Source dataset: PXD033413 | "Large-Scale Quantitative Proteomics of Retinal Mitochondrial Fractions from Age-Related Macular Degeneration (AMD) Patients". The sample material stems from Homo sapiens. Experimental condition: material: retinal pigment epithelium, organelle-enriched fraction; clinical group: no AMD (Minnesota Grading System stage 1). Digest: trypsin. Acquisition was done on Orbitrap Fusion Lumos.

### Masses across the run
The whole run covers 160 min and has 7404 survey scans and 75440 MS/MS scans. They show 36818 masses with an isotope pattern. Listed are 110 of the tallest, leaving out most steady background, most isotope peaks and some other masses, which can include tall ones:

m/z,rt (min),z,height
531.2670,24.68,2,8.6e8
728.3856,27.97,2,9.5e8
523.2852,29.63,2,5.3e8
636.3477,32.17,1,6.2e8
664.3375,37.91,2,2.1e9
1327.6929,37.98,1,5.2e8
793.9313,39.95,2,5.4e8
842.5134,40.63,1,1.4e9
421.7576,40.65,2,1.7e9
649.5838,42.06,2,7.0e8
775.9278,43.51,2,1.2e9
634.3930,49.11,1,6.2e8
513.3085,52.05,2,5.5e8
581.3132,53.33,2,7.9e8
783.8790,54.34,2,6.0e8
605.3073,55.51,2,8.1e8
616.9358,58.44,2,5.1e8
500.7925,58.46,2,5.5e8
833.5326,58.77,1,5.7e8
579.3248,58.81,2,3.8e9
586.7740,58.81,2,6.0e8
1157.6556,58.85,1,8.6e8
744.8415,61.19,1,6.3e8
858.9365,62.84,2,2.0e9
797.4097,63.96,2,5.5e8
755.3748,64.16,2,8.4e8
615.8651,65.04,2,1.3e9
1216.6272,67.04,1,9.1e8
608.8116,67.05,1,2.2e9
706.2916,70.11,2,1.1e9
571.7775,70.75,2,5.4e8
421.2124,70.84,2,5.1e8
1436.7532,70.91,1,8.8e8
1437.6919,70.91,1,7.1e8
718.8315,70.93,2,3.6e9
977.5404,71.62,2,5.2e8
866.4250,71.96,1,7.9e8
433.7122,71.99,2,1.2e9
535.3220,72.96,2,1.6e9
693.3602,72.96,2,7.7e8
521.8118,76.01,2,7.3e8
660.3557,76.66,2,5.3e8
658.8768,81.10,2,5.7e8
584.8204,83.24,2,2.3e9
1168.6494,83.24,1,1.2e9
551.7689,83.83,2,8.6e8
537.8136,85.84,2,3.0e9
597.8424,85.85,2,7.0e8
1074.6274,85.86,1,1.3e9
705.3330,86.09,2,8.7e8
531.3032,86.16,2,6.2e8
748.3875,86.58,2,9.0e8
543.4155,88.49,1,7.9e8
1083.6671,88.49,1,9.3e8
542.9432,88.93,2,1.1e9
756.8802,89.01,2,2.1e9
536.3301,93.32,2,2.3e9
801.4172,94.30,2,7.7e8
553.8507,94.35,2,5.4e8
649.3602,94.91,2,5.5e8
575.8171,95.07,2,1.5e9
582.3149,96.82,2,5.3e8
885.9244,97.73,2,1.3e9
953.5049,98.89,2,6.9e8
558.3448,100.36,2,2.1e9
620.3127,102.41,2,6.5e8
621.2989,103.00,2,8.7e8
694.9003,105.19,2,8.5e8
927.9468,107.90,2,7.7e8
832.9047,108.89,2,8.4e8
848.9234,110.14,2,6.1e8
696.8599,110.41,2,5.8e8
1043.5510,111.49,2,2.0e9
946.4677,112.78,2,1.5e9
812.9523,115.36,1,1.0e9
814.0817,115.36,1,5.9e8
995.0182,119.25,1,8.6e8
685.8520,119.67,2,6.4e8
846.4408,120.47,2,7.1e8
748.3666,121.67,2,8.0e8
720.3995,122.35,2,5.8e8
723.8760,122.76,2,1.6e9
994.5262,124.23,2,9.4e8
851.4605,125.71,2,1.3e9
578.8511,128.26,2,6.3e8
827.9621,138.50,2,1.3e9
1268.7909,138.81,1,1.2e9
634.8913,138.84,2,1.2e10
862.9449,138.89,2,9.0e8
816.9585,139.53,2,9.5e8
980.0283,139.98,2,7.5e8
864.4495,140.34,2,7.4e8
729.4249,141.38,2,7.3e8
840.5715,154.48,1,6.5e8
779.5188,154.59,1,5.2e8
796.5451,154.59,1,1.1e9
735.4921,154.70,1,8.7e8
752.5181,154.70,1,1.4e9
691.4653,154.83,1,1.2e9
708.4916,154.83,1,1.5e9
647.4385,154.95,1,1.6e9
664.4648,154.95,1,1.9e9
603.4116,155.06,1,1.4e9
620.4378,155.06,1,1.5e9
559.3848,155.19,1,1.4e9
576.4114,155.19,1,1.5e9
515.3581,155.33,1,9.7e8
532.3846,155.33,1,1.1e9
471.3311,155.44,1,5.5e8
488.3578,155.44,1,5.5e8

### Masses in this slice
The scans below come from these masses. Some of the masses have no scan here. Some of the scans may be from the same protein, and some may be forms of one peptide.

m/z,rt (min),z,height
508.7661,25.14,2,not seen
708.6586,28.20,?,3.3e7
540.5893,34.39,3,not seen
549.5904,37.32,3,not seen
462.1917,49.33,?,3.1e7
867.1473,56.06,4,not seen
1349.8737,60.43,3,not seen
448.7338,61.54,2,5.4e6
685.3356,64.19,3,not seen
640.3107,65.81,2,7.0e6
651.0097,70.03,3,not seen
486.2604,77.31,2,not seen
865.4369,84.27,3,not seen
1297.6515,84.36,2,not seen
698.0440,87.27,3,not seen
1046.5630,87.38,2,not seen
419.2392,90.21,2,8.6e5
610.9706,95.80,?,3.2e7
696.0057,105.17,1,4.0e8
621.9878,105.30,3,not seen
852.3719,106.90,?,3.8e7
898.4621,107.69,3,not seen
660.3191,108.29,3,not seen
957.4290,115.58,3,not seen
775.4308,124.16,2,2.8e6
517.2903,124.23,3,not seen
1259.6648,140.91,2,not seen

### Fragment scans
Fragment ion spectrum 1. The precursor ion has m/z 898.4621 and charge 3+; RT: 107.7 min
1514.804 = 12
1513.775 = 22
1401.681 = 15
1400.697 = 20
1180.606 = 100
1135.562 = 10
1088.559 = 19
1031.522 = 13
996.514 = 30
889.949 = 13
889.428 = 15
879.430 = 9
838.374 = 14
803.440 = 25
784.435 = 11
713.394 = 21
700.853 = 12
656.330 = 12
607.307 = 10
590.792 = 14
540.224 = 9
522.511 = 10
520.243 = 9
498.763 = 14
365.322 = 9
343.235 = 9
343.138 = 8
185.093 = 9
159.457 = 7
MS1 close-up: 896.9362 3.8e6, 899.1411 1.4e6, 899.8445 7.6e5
Fragment matches: 343.24 -> y3; 713.39 -> y6; 784.44 -> y7; 996.51 -> y9; 498.76 -> y9++; 1180.61 -> y11; 803.44 -> b8; 1031.52 -> b10; 1088.56 -> b11; 1400.70 -> b15; 700.85 -> b15++; 1513.78 -> b16; 656.33 -> b14-H2O++; 185.09 -> int PS
Best match: LAN(deam)GLHPVPMGPSGALPSPDAPC(cam)LPVK - likely, 80%; none of these - long shot, 20%
Protein: SAM and SH3 domain-containing protein 1 (SASH1, O94885), if the peptide is right

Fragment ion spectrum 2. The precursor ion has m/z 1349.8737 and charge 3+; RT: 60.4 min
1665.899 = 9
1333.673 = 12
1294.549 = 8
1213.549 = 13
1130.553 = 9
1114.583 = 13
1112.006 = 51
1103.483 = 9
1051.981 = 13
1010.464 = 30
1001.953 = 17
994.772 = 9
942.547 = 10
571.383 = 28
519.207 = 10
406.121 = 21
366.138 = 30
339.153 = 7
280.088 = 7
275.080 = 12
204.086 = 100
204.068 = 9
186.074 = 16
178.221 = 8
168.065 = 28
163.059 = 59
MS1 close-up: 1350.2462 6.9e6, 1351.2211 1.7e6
Fragment matches: 571.38 -> y5; 942.55 -> y8; 1114.58 -> y10; 275.08 -> b2; 406.12 -> b3; 519.21 -> b4; 168.07 -> ox HexNAc-2H2O; 186.07 -> ox HexNAc-H2O; 204.09 -> ox HexNAc; 366.14 -> ox HexHexNAc; 1010.46 -> Y0++; 1112.01 -> Y1++; 1213.55 -> Y2++; 1294.55 -> Y3++
Best match: C(cam)NMIN(HexNAc2Hex10)GTDGDSFHPLITK as its M+1 isotope - very likely, 90%
Protein: Lysosome membrane protein 2 (SCARB2, Q14108)

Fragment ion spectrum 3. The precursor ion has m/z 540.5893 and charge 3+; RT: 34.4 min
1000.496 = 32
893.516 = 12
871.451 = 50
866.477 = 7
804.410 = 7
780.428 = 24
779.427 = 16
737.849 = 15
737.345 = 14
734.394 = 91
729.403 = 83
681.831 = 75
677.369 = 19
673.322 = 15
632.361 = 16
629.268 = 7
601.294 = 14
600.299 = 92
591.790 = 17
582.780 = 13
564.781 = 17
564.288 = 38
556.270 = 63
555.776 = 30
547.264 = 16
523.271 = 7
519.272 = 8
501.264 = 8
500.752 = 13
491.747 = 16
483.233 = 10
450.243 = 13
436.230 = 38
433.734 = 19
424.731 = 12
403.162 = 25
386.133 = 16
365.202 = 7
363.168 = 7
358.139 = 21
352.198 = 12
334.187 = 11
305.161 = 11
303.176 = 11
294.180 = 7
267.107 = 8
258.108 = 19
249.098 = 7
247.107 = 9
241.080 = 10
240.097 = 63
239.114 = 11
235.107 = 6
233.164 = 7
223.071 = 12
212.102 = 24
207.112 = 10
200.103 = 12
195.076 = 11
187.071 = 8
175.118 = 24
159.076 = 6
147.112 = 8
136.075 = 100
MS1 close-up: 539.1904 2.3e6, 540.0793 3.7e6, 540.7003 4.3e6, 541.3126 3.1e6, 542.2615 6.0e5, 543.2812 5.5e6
Fragment matches: 175.12 -> y1; 303.18 -> y2; 450.24 -> y3; 564.29 -> y4; 677.37 -> y5; 734.39 -> y6; 871.45 -> y7; 436.23 -> y7++; 1000.50 -> y8; 500.75 -> y8++; 564.78 -> y9++; 600.30 -> y10++; 681.83 -> y11++; 258.11 -> b2; 547.26 -> y4-NH3; 491.75 -> y8-H2O++; 555.78 -> y9-H2O++; 556.27 -> y9-NH3++; 591.79 -> y10-NH3++; 673.32 -> y11-NH3++; 737.35 -> y12-NH3++; 240.10 -> b2-H2O; 241.08 -> b2-NH3; 403.16 -> b3-H2O; 200.10 -> int AQ; 207.11 -> int YA-CO; 235.11 -> int YA; 239.11 -> int EH-CO; 249.10 -> int EH-H2O; 267.11 -> int EH; 363.17 -> int QYA; 136.08 -> imm Y; 737.85 -> y12-NH3++ M+1
Best match: EQYAQEHGLNFQR - near certain, 99%
Protein: Phosphomevalonate kinase (PMVK, Q15126)

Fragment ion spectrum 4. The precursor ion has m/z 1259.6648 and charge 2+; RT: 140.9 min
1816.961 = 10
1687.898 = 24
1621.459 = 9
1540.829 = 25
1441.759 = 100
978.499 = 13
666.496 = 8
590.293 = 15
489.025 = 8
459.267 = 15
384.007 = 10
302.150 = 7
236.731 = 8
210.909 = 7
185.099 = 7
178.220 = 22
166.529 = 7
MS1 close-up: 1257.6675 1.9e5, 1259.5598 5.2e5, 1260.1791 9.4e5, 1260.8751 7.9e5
Fragment matches: 459.27 -> y4; 1441.76 -> y13; 1540.83 -> y14; 1687.90 -> y15; 590.29 -> b6; 978.50 -> b9; 302.15 -> b3-H2O
Best match: ATFAQALQFVPETQVSLLDNGLR - toss-up, 60%; none of these - toss-up, 40%
Protein: Cytochrome b-c1 complex subunit 1, mitochondrial (UQCRC1, P31930), if the peptide is right

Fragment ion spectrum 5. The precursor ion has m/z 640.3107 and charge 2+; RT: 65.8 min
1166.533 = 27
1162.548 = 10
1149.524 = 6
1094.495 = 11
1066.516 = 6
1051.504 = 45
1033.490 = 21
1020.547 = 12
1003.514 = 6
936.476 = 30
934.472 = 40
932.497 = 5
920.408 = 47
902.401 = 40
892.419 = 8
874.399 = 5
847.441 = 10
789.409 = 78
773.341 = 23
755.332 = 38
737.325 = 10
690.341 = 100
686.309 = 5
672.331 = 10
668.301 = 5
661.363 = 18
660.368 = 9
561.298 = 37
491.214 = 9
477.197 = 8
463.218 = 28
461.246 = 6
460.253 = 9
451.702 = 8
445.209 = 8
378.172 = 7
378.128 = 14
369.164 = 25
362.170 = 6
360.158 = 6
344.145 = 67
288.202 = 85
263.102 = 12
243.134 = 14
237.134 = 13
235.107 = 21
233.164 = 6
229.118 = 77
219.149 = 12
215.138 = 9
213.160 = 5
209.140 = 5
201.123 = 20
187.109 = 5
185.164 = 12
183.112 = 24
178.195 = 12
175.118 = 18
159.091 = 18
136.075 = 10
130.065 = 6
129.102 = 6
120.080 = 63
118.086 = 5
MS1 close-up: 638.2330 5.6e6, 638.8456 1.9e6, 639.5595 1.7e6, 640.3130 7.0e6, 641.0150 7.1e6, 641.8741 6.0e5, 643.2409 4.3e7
Fragment matches: 175.12 -> y1; 288.20 -> y2; 460.25 -> y4; 561.30 -> y5; 690.34 -> y6; 789.41 -> y7; 936.48 -> y8; 1051.50 -> y9; 1166.53 -> y10; 229.12 -> b2; 344.15 -> b3; 491.21 -> b4; 672.33 -> y6-H2O; 1033.49 -> y9-H2O; 201.12 -> a2; 463.22 -> a4; 235.11 -> int DF-CO; 263.10 -> int DF; 362.17 -> int DFV; 378.13 -> int DDF; 477.20 -> int DDFV; 120.08 -> imm F
Best match: LDDFVETGDIR - near certain, 99%
Protein: Lysosome membrane protein 2 (SCARB2, Q14108)

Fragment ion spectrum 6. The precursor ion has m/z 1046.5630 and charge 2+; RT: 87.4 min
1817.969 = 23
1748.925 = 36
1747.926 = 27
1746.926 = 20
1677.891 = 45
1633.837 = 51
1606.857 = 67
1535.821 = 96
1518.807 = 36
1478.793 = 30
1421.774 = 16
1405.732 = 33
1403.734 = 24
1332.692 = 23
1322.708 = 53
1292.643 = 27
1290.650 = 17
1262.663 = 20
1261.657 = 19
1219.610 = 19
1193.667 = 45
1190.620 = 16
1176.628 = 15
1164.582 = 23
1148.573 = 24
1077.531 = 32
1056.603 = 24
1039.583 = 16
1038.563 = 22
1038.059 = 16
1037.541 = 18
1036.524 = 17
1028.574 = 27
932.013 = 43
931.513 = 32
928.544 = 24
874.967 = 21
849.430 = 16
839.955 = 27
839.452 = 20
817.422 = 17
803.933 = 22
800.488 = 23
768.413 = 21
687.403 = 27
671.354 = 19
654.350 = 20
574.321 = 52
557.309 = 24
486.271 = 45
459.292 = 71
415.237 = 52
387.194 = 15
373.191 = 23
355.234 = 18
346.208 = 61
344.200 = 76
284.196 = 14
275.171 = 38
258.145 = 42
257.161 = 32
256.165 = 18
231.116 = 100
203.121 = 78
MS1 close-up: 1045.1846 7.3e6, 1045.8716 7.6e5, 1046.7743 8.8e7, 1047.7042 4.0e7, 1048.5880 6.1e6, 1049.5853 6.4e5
Fragment matches: 275.17 -> y2; 346.21 -> y3; 459.29 -> y4; 574.32 -> y5; 687.40 -> y6; 800.49 -> y7; 928.54 -> y8; 1056.60 -> y9; 1193.67 -> y10; 1322.71 -> y11; 1421.77 -> y12; 1478.79 -> y13; 1535.82 -> y14; 768.41 -> y14++; 1606.86 -> y15; 803.93 -> y15++; 1677.89 -> y16; 839.45 -> y16++; 1748.93 -> y17; 874.97 -> y17++; 931.51 -> y18++; 231.12 -> b2; 344.20 -> b3; 415.24 -> b4; 486.27 -> b5; 557.31 -> b6; 671.35 -> b8; 1036.52 -> b11; 1164.58 -> b12; 1292.64 -> b13; 1405.73 -> b14; 1518.81 -> b15; 1633.84 -> b16; 817.42 -> b16++; 1746.93 -> b17; 1817.97 -> b18; 257.16 -> y2-H2O; 258.15 -> y2-NH3; 1039.58 -> y9-NH3; 1176.63 -> y10-NH3; 203.12 -> a2; 1038.06 -> precursor-NH3++; 256.17 -> int LAA; 284.20 -> int VLA; 355.23 -> int QLL; 839.96 -> y16++ M+1; 932.01 -> y18++ M+1; 1038.56 -> precursor-NH3++ M+1; 1747.93 -> b17 M+1
Best match: MVLAAAGGVEHQQLLDLAQK - near certain, 99%
Protein: Cytochrome b-c1 complex subunit 1, mitochondrial (UQCRC1, P31930)

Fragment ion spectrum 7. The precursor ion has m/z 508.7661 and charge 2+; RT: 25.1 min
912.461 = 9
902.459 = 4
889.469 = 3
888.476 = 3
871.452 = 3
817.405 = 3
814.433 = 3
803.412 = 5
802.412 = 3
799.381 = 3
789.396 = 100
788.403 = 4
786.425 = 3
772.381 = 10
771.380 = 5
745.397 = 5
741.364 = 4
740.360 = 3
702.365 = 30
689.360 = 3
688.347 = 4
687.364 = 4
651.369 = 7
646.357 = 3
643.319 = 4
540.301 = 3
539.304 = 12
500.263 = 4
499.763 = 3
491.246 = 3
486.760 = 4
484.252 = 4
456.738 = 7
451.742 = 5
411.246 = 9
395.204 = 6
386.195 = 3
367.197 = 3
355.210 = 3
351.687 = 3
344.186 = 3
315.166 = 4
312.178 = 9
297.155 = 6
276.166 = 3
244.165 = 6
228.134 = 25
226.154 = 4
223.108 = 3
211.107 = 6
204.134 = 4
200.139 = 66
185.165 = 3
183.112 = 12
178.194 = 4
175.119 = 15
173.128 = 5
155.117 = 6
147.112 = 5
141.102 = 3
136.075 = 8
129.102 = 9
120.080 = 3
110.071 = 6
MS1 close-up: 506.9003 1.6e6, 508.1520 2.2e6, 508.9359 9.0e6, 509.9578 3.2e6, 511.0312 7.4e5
Fragment matches: 175.12 -> y1; 312.18 -> y2; 411.25 -> y3; 539.30 -> y4; 702.37 -> y5; 351.69 -> y5++; 789.40 -> y6; 395.20 -> y6++; 451.74 -> y7++; 228.13 -> b2; 315.17 -> b3; 386.20 -> y6-H2O++; 211.11 -> b2-NH3; 297.16 -> b3-H2O; 200.14 -> a2; 499.76 -> precursor-H2O++; 110.07 -> imm H; 136.08 -> imm Y
Best match: NLSYQVHR - near certain, 99%
Protein: Catenin delta-1 (CTNND1, O60716)
Another precursor seems to contribute: FLRPHYGK (2+), giving 147.11 -> y1; 204.13 -> y2; 367.20 -> y3; 651.37 -> b5; 814.43 -> b6; 871.45 -> b7

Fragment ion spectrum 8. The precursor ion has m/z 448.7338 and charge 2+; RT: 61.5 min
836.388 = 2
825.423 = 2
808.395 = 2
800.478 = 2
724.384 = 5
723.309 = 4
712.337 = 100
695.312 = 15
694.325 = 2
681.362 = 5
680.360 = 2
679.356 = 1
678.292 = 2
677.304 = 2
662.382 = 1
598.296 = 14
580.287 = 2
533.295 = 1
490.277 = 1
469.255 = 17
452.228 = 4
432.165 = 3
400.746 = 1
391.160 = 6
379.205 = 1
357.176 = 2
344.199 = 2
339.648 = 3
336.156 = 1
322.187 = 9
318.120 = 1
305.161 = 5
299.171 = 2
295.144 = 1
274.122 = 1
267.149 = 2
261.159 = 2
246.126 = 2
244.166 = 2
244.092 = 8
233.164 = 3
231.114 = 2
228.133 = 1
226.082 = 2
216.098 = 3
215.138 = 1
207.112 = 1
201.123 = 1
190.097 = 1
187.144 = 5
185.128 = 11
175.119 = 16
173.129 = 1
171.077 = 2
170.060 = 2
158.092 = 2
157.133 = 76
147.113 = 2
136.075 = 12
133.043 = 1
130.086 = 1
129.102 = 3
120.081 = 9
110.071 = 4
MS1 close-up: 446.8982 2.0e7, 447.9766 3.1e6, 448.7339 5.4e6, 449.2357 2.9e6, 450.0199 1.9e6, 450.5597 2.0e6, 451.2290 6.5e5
Fragment matches: 175.12 -> y1; 322.19 -> y2; 469.26 -> y3; 598.30 -> y4; 712.34 -> y5; 825.42 -> y6; 185.13 -> b2; 299.17 -> b3; 158.09 -> y1-NH3; 305.16 -> y2-NH3; 452.23 -> y3-NH3; 580.29 -> y4-H2O; 694.33 -> y5-H2O; 695.31 -> y5-NH3; 808.40 -> y6-NH3; 157.13 -> a2; 216.10 -> int NE-CO; 226.08 -> int NE-H2O; 228.13 -> int IN; 244.09 -> int NE; 267.15 -> int FF-CO; 295.14 -> int FF; 357.18 -> int INE; 391.16 -> int NEF; 120.08 -> imm F
Best match: AINEFFR - near certain, 99%
Protein: Microfibrillar-associated protein 3-like (MFAP3L, O75121) (or a close relative)

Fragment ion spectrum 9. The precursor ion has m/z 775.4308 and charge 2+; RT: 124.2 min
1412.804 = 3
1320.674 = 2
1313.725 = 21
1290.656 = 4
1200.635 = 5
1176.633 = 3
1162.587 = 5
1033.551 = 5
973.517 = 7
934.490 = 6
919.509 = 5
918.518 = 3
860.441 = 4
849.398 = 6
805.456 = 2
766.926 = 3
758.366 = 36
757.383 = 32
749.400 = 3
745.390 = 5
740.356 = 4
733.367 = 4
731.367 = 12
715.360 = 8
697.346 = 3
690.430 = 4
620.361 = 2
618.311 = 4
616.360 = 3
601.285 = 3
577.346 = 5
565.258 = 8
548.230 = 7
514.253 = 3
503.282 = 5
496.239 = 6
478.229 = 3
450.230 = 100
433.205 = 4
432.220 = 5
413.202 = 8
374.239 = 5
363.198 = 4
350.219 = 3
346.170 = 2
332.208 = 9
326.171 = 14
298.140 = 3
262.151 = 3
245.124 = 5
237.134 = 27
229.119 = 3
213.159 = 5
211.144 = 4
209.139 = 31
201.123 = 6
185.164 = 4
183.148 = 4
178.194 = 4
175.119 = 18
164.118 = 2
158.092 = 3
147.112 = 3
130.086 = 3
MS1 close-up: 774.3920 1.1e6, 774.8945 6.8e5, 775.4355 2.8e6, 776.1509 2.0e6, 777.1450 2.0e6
Fragment matches: 147.11 -> y1; 374.24 -> y3; 503.28 -> y4; 616.36 -> y5; 860.44 -> y7; 973.52 -> y8; 1200.64 -> y10; 1313.73 -> y11; 1412.80 -> y12; 237.13 -> b2; 350.22 -> b3; 577.35 -> b5; 690.43 -> b6; 805.46 -> b7; 934.49 -> b8; 1176.63 -> b10; 1290.66 -> b11; 130.09 -> y1-NH3; 332.21 -> b3-H2O; 209.14 -> a2; 766.93 -> precursor-NH3++
Best match: HVLNLLDEIENIK - near certain, 99%
Protein: Exocyst complex component 4 (EXOC4, Q96A65)

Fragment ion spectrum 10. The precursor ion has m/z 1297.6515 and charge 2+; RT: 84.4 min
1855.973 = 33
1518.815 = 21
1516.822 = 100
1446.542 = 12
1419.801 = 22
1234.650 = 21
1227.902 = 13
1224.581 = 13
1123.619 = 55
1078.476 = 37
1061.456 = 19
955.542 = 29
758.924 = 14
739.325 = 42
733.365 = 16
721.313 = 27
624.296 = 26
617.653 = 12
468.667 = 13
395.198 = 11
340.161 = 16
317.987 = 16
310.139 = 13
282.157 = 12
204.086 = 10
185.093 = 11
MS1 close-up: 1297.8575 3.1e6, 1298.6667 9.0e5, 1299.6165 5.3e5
Fragment matches: 955.54 -> y8; 1123.62 -> y10; 1516.82 -> y14; 758.92 -> y14++; 1855.97 -> y17; 310.14 -> b3; 739.33 -> b7; 1078.48 -> b10; 1234.65 -> y11-NH3; 721.31 -> b7-H2O; 1061.46 -> b10-NH3; 185.09 -> a2; 340.16 -> int PQN; 624.30 -> int PPAETQ
Best match: DPPAETQPQNPPAQPAPNAWQVIK - very likely, 90%
Protein: Putative lipid scramblase CLPTM1 (CLPTM1, O96005)

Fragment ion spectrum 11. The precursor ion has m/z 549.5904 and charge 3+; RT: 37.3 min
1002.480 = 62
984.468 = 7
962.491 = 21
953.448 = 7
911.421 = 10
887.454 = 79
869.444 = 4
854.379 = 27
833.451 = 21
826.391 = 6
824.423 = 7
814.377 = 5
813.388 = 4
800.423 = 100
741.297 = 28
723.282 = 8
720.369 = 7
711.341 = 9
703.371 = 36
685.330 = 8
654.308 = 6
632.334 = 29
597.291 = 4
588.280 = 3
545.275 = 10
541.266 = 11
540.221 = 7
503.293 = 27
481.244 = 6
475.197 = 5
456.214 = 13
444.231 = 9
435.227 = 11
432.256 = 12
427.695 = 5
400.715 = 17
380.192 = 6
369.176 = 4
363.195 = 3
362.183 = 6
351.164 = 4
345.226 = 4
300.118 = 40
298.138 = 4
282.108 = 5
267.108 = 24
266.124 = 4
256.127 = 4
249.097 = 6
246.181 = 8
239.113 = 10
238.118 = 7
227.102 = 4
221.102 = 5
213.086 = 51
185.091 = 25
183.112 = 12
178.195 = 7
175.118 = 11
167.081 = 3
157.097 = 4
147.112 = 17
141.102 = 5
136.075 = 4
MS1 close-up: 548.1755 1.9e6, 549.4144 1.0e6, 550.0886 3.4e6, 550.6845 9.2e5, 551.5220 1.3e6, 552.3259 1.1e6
Fragment matches: 175.12 -> y1; 363.20 -> y3; 597.29 -> y5; 711.34 -> y6; 824.42 -> y7; 481.24 -> y8++; 545.28 -> y10++; 654.31 -> y12++; 183.11 -> a2; 136.08 -> imm Y
Best match: E(-h2o)VESMGAHLNAYSTR - long shot, 20%; EVE(-h2o)SMGAHLNAYSTR - long shot, 20%; none of these - toss-up, 60%
Protein: Cytochrome b-c1 complex subunit 1, mitochondrial (UQCRC1, P31930), if the peptide is right

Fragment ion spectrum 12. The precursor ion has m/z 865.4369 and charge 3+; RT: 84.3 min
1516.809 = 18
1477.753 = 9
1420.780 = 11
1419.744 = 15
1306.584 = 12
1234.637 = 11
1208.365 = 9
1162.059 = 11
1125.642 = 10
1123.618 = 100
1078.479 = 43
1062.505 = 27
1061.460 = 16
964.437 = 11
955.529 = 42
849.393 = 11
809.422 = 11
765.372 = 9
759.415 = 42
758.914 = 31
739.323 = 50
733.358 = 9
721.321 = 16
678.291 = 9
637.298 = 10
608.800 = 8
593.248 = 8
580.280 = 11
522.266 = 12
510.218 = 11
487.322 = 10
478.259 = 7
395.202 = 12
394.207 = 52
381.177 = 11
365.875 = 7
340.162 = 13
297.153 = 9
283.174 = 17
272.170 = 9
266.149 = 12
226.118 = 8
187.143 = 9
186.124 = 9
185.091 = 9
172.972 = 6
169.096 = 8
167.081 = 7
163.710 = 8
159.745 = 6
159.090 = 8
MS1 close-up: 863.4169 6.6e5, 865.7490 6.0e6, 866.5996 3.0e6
The same neutral mass as scan 10, at another charge and at about the same time. Recurring here: scan 10's b7, b10, y8, y10, y14 and y14++.
Fragment matches: 487.32 -> y4; 955.53 -> y8; 1123.62 -> y10; 1516.81 -> y14; 758.91 -> y14++; 381.18 -> b4; 510.22 -> b5; 739.32 -> b7; 964.44 -> b9; 1078.48 -> b10; 1234.64 -> y11-NH3; 593.25 -> b6-H2O; 721.32 -> b7-H2O; 1061.46 -> b10-NH3; 185.09 -> a2; 169.10 -> int PA; 226.12 -> int QP; 266.15 -> int PPA; 297.15 -> int PAQ; 340.16 -> int PQN; 394.21 -> int PPAQ; 159.09 -> imm W; 759.42 -> y14++ M+1
Best match: DPPAETQPQNPPAQPAPNAWQVIK - very likely, 90%
Protein: Putative lipid scramblase CLPTM1 (CLPTM1, O96005)

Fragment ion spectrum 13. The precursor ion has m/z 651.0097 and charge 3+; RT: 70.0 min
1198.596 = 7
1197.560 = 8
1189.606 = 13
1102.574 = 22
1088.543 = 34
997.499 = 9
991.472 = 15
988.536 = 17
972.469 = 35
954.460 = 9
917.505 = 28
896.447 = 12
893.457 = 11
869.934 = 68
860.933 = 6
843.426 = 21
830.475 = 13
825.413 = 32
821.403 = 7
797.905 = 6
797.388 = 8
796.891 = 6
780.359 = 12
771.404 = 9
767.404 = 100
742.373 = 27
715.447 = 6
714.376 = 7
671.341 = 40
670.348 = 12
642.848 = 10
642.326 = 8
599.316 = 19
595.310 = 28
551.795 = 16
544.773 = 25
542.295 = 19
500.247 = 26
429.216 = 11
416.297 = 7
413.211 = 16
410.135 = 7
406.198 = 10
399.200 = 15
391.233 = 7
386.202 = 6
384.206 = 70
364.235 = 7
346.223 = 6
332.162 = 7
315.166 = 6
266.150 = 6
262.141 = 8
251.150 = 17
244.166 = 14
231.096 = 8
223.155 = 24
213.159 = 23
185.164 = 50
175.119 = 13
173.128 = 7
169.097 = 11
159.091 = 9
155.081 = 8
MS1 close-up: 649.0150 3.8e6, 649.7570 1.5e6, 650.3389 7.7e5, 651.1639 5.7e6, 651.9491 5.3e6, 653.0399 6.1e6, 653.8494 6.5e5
Fragment matches: 262.14 -> y2; 399.20 -> y3; 500.25 -> y4; 599.32 -> y5; 670.35 -> y6; 767.40 -> y7; 384.21 -> y7++; 896.45 -> y8; 997.50 -> y9; 1197.56 -> y11; 821.40 -> y15++; 869.93 -> y16++; 213.16 -> b2; 860.93 -> y16-H2O++; 185.16 -> a2; 266.15 -> int PPA; 332.16 -> int PAY; 406.20 -> int YLE; 429.22 -> int PPAY; 542.30 -> int PPAYL; 671.34 -> int PPAYLE
Best match: VLPPAYLEATEPAVTHDK - near certain, 99%
Protein: Microfibrillar-associated protein 3-like (MFAP3L, O75121)

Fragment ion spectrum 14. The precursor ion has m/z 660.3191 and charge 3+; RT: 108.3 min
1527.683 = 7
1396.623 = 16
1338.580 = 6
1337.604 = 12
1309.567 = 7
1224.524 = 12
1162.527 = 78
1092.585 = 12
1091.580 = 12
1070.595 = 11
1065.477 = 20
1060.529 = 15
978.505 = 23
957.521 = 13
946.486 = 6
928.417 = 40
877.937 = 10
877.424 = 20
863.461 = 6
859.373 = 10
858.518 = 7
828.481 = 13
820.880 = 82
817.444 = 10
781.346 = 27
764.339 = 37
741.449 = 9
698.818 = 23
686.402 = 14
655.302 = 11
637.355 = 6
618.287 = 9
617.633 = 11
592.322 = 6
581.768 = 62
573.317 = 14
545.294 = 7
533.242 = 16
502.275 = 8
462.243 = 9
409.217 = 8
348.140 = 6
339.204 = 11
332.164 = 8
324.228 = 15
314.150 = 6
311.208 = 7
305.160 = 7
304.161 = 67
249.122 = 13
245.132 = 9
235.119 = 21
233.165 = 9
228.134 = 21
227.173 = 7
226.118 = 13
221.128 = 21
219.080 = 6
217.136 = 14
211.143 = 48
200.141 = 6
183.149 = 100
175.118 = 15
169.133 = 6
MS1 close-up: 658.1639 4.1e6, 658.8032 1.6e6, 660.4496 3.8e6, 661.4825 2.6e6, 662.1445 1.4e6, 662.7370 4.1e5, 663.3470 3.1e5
Fragment matches: 175.12 -> y1; 304.16 -> y2; 618.29 -> y5; 781.35 -> y6; 928.42 -> y7; 1065.48 -> y8; 533.24 -> y8++; 1162.53 -> y9; 581.77 -> y9++; 655.30 -> y10++; 1396.62 -> y11; 698.82 -> y11++; 1527.68 -> y12; 764.34 -> y12++; 820.88 -> y13++; 877.42 -> y14++; 617.63 -> y15+++; 226.12 -> b3; 339.20 -> b4; 311.21 -> a4; 183.15 -> int PI-CO; 211.14 -> int PI; 217.14 -> int IM-CO; 219.08 -> int MS; 235.12 -> int PH; 245.13 -> int IM; 324.23 -> int PII; 332.16 -> int IMS
Best match: GAPIIMSFPHFYQADER - near certain, 99%
Protein: Lysosome membrane protein 2 (SCARB2, Q14108)

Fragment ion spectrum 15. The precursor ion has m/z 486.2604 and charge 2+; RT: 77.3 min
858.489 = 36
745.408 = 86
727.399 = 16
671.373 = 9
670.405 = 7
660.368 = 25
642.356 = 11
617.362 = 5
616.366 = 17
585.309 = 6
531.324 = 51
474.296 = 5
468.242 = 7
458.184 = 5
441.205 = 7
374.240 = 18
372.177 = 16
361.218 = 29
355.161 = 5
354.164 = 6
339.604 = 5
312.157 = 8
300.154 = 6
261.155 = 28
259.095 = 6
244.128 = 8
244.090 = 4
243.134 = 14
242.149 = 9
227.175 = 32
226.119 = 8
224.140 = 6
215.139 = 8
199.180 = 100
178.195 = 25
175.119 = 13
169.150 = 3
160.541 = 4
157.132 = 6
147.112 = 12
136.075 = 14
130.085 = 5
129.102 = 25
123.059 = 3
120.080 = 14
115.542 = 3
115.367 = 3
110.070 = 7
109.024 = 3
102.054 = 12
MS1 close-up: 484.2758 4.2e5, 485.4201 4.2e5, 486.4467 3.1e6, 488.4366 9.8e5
Fragment matches: 175.12 -> y1; 361.22 -> y3; 474.30 -> y4; 531.32 -> y5; 660.37 -> y6; 312.16 -> b3; 441.21 -> b4; 642.36 -> y6-H2O; 102.05 -> imm E
Best match: (pyro)-QSLEGLSVR - near certain, 99%
Protein: Putative lipid scramblase CLPTM1 (CLPTM1, O96005)

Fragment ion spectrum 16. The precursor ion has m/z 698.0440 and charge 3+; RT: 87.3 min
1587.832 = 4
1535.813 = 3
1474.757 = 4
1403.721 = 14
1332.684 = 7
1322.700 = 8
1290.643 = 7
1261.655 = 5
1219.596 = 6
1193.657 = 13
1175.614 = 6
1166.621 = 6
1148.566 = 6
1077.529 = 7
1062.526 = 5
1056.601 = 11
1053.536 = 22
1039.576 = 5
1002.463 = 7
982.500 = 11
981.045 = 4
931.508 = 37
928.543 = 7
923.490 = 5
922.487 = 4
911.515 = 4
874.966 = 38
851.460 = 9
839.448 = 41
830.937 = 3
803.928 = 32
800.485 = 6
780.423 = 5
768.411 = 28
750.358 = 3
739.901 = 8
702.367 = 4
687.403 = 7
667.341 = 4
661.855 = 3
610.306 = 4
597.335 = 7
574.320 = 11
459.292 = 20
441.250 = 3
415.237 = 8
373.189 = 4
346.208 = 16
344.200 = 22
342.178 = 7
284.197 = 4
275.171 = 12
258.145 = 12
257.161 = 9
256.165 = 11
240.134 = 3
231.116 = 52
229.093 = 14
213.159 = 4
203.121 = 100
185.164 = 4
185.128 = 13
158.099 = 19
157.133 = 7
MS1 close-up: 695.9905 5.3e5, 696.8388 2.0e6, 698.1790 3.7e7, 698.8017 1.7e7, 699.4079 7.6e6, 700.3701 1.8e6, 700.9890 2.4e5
The same neutral mass as scan 6, at another charge and at about the same time. Shared peaks include scan 6's y10, y11, y14, y14++, y15++, y16++, y17++ and y18++.
Fragment matches: 275.17 -> y2; 346.21 -> y3; 459.29 -> y4; 574.32 -> y5; 687.40 -> y6; 800.49 -> y7; 928.54 -> y8; 1056.60 -> y9; 1193.66 -> y10; 597.34 -> y10++; 1322.70 -> y11; 661.86 -> y11++; 739.90 -> y13++; 1535.81 -> y14; 768.41 -> y14++; 803.93 -> y15++; 839.45 -> y16++; 874.97 -> y17++; 931.51 -> y18++; 981.05 -> y19++; 231.12 -> b2; 344.20 -> b3; 415.24 -> b4; 257.16 -> y2-H2O; 258.15 -> y2-NH3; 911.52 -> y8-NH3; 1039.58 -> y9-NH3; 830.94 -> y16-NH3++; 203.12 -> a2; 157.13 -> int LA-CO; 185.13 -> int LA; 185.16 -> int VL-CO; 213.16 -> int VL; 256.17 -> int LAA; 284.20 -> int VLA
Best match: MVLAAAGGVEHQQLLDLAQK - near certain, 99%
Protein: Cytochrome b-c1 complex subunit 1, mitochondrial (UQCRC1, P31930)

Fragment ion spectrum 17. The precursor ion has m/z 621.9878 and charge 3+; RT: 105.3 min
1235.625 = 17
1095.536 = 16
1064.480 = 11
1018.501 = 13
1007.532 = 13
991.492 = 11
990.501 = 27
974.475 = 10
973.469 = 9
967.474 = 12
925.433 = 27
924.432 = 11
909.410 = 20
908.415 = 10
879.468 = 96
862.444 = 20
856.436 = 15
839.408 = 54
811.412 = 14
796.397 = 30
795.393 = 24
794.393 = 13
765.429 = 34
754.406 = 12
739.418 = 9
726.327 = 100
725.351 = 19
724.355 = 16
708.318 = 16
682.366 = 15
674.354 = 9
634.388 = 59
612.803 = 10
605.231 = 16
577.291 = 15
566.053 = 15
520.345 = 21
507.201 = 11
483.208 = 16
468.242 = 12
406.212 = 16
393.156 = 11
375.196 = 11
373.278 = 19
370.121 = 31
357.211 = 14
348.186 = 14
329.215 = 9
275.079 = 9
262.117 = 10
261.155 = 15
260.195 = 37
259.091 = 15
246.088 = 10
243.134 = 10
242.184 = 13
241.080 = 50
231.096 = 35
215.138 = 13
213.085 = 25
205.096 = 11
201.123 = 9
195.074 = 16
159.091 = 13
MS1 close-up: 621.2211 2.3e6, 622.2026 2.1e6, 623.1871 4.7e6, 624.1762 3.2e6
Fragment matches: 260.20 -> y2; 373.28 -> y3; 520.35 -> y4; 634.39 -> y5; 765.43 -> y6; 879.47 -> y7; 1007.53 -> y8; 1235.63 -> y10; 682.37 -> y11++; 259.09 -> b2; 242.18 -> y2-H2O; 862.44 -> y7-NH3; 990.50 -> y8-NH3; 241.08 -> b2-H2O; 370.12 -> b3-H2O; 483.21 -> b4-H2O; 726.33 -> b6-H2O; 839.41 -> b7-H2O; 967.47 -> b8-H2O; 231.10 -> a2; 215.14 -> int EL-CO; 243.13 -> int EL; 246.09 -> int NM; 261.16 -> int FL; 262.12 -> int NF; 357.21 -> int LKD; 393.16 -> int MNF; 507.20 -> int NMNF
Best match: EEELKDIQNMNFLLK - near certain, 99%
Protein: Kinectin (KTN1, Q86UP2)

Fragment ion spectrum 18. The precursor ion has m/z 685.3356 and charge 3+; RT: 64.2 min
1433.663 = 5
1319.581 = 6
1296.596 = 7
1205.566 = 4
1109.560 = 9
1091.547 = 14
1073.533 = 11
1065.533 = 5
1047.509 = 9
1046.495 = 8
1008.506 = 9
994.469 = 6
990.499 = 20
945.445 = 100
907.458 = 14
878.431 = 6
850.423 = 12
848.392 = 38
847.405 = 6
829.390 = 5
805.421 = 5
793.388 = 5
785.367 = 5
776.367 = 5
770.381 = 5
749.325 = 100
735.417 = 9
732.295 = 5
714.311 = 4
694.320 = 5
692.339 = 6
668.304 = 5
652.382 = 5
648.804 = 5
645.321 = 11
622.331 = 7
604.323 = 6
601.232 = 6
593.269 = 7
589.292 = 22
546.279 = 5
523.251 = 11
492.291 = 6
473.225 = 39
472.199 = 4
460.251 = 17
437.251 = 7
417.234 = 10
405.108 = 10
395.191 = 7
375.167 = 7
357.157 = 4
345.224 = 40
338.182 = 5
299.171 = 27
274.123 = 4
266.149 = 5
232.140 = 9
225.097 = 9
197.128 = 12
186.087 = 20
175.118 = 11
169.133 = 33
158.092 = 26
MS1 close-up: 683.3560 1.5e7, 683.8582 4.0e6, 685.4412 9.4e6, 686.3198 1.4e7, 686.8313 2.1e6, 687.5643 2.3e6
Fragment matches: 175.12 -> y1; 232.14 -> y2; 345.22 -> y3; 460.25 -> y4; 589.29 -> y5; 749.33 -> y6; 375.17 -> y6++; 848.39 -> y7; 945.45 -> y8; 473.23 -> y8++; 1046.50 -> y9; 1319.58 -> y12; 785.37 -> y14++; 878.43 -> y16++; 186.09 -> b2; 299.17 -> b3; 622.33 -> b6; 735.42 -> b7; 907.46 -> b9; 1008.51 -> b10; 1109.56 -> b11; 732.30 -> y6-NH3; 776.37 -> y14-H2O++; 604.32 -> b6-H2O; 990.50 -> b10-H2O; 1091.55 -> b11-H2O; 546.28 -> b11-H2O++; 158.09 -> a2; 169.13 -> int PV-CO; 197.13 -> int PV; 225.10 -> int SH; 338.18 -> int SHL; 357.16 -> int PVC(cam); 405.11 -> int C(cam)ED; 437.25 -> int LVSH; 601.23 -> int PVC(cam)ED; 714.31 -> int PVC(cam)EDI
Best match: NALVSHLDGTTPVC(cam)EDIGR - near certain, 99%
Protein: Cytochrome b-c1 complex subunit 1, mitochondrial (UQCRC1, P31930)
Another precursor seems to contribute: LC(cam)DEQLSSQSHYDFGLR (3+), giving 274.12 -> b2; 492.29 -> y4; 770.38 -> y6; 994.47 -> y8; 1296.60 -> y11

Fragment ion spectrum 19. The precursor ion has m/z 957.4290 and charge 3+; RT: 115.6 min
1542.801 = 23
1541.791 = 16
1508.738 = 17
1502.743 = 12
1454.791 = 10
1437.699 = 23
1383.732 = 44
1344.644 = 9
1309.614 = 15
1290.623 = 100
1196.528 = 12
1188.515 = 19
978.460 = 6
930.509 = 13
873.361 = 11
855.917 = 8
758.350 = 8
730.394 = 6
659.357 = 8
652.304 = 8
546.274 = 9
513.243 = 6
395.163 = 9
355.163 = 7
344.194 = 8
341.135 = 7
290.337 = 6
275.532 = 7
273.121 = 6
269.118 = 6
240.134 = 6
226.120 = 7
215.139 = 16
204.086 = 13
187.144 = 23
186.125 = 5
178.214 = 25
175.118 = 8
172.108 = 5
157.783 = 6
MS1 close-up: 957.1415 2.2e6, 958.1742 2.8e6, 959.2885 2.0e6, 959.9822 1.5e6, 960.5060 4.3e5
Fragment matches: 175.12 -> y1; 758.35 -> y6; 873.36 -> y7; 1188.52 -> y10; 652.30 -> b6; 1196.53 -> b11; 1309.61 -> b12
Best match: HGNTELTGQEELMEISEVDEGFYSR - very likely, 90%
Protein: Hyccin (HYCC1, Q9BYI3)

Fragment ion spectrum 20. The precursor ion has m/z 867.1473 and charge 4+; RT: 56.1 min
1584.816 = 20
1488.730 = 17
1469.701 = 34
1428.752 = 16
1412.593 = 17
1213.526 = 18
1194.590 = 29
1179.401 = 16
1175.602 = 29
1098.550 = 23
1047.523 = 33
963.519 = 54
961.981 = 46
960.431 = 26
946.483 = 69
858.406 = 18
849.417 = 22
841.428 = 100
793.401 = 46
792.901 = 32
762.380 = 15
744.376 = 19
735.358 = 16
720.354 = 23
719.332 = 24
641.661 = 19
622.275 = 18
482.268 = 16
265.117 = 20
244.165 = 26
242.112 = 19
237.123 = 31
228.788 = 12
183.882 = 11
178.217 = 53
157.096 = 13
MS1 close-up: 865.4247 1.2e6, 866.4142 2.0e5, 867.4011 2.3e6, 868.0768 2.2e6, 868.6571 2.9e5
Fragment matches: 244.17 -> y2; 963.52 -> y8; 482.27 -> y8++; 1175.60 -> y10; 744.38 -> y13++; 792.90 -> y14++; 841.43 -> y15++; 961.98 -> y18++; 641.66 -> y18+++; 242.11 -> int PGS; 793.40 -> y14++ M+1
Best match: YSSSVSEQDSGLDGMPGSPPPSQPDPEHLDKPK - very likely, 90%
Protein: SAM and SH3 domain-containing protein 1 (SASH1, O94885)
Another precursor seems to contribute: TYSTSFTPMYHAVTK (2+), giving 265.12 -> b2; 946.48 -> y8; 1047.52 -> y9; 1194.59 -> y10; 1469.70 -> y13

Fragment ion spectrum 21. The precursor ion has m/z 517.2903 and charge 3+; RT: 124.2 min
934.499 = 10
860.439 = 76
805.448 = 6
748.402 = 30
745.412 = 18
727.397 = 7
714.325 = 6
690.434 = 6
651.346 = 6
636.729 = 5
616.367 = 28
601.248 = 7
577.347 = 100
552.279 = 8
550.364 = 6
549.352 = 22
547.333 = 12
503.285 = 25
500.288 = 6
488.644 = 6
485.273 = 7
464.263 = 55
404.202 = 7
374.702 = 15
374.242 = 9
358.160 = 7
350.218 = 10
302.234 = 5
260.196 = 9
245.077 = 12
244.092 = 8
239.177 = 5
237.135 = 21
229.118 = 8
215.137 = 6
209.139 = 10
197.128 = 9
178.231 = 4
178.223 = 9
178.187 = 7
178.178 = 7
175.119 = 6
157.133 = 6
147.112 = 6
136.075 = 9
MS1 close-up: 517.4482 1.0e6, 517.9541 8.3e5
The same neutral mass as scan 9, in a different charge state and at about the same time. Recurring here: scan 9's b6, b7, b8, y1, y3, y4, y5 and y7.
Fragment matches: 147.11 -> y1; 260.20 -> y2; 374.24 -> y3; 503.29 -> y4; 616.37 -> y5; 745.41 -> y6; 860.44 -> y7; 237.14 -> b2; 350.22 -> b3; 464.26 -> b4; 577.35 -> b5; 690.43 -> b6; 805.45 -> b7; 934.50 -> b8; 485.27 -> y4-H2O; 727.40 -> y6-H2O; 209.14 -> a2; 549.35 -> a5; 229.12 -> int LD; 244.09 -> int EN; 245.08 -> int DE; 358.16 -> int LDE
Best match: HVLNLLDEIENIK - near certain, 99%
Protein: Exocyst complex component 4 (EXOC4, Q96A65)

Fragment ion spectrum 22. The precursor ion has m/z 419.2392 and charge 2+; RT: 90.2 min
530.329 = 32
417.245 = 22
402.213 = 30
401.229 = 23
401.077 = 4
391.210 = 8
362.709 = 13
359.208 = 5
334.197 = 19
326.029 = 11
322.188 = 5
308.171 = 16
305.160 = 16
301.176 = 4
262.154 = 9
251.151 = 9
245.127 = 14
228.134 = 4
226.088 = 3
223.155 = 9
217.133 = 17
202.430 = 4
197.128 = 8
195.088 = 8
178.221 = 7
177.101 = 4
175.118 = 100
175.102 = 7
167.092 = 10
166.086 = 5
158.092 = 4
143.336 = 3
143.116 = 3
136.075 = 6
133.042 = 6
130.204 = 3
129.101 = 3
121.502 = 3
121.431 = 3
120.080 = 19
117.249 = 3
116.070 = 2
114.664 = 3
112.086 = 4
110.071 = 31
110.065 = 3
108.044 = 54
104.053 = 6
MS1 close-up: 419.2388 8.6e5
Fragment matches: none
Best match: unidentified

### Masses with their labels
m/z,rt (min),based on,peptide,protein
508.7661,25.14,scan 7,NLSYQVHR,CTNND1
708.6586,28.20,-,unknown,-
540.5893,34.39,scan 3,EQYAQEHGLNFQR,PMVK
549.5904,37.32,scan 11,E(-h2o)VESMGAHLNAYSTR (only a guess),"UQCRC1, if the peptide is right"
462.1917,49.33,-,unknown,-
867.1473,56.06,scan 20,YSSSVSEQDSGLDGMPGSPPPSQPDPEHLDKPK,SASH1
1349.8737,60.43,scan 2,C(cam)NMIN(HexNAc2Hex10)GTDGDSFHPLITK as its M+1 isotope,SCARB2
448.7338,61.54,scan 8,AINEFFR,MFAP3L (or a close relative)
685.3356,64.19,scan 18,NALVSHLDGTTPVC(cam)EDIGR,UQCRC1
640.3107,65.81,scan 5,LDDFVETGDIR,SCARB2
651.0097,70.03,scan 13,VLPPAYLEATEPAVTHDK,MFAP3L
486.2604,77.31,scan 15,(pyro)-QSLEGLSVR,CLPTM1
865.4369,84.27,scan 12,DPPAETQPQNPPAQPAPNAWQVIK,CLPTM1
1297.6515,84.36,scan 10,DPPAETQPQNPPAQPAPNAWQVIK,CLPTM1
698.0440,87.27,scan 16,MVLAAAGGVEHQQLLDLAQK,UQCRC1
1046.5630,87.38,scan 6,MVLAAAGGVEHQQLLDLAQK,UQCRC1
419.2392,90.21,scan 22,unknown,-
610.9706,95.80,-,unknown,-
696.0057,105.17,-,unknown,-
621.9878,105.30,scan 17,EEELKDIQNMNFLLK,KTN1
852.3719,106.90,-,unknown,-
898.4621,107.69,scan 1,LAN(deam)GLHPVPMGPSGALPSPDAPC(cam)LPVK (uncertain),"SASH1, if the peptide is right"
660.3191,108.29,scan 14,GAPIIMSFPHFYQADER,SCARB2
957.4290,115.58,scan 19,HGNTELTGQEELMEISEVDEGFYSR,HYCC1
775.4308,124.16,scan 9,HVLNLLDEIENIK,EXOC4
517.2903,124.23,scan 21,HVLNLLDEIENIK,EXOC4
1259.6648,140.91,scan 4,ATFAQALQFVPETQVSLLDNGLR (uncertain),"UQCRC1, if the peptide is right"

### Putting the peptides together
- Scans 2, 5 and 14: 3 peptides of Lysosome membrane protein 2 (SCARB2, Q14108). These scans cover residues 245-262, 332-348 and 392-402 of its 478 residues.
- Scans 6, 16 and 18: 2 peptides of Cytochrome b-c1 complex subunit 1, mitochondrial (UQCRC1, P31930). These scans cover residues 229-248 and 397-415 of its 480 residues. Scans 4 and 11 may belong here too.
- Scans 8 and 13: 2 peptides of Microfibrillar-associated protein 3-like (MFAP3L, O75121). These scans cover residues 185-191 and 382-399 of its 409 residues. 1 of the peptides could also come from a close relative.
- Scans 10, 12 and 15: 2 peptides of Putative lipid scramblase CLPTM1 (CLPTM1, O96005). These scans cover residues 34-57 and 386-394 of its 669 residues.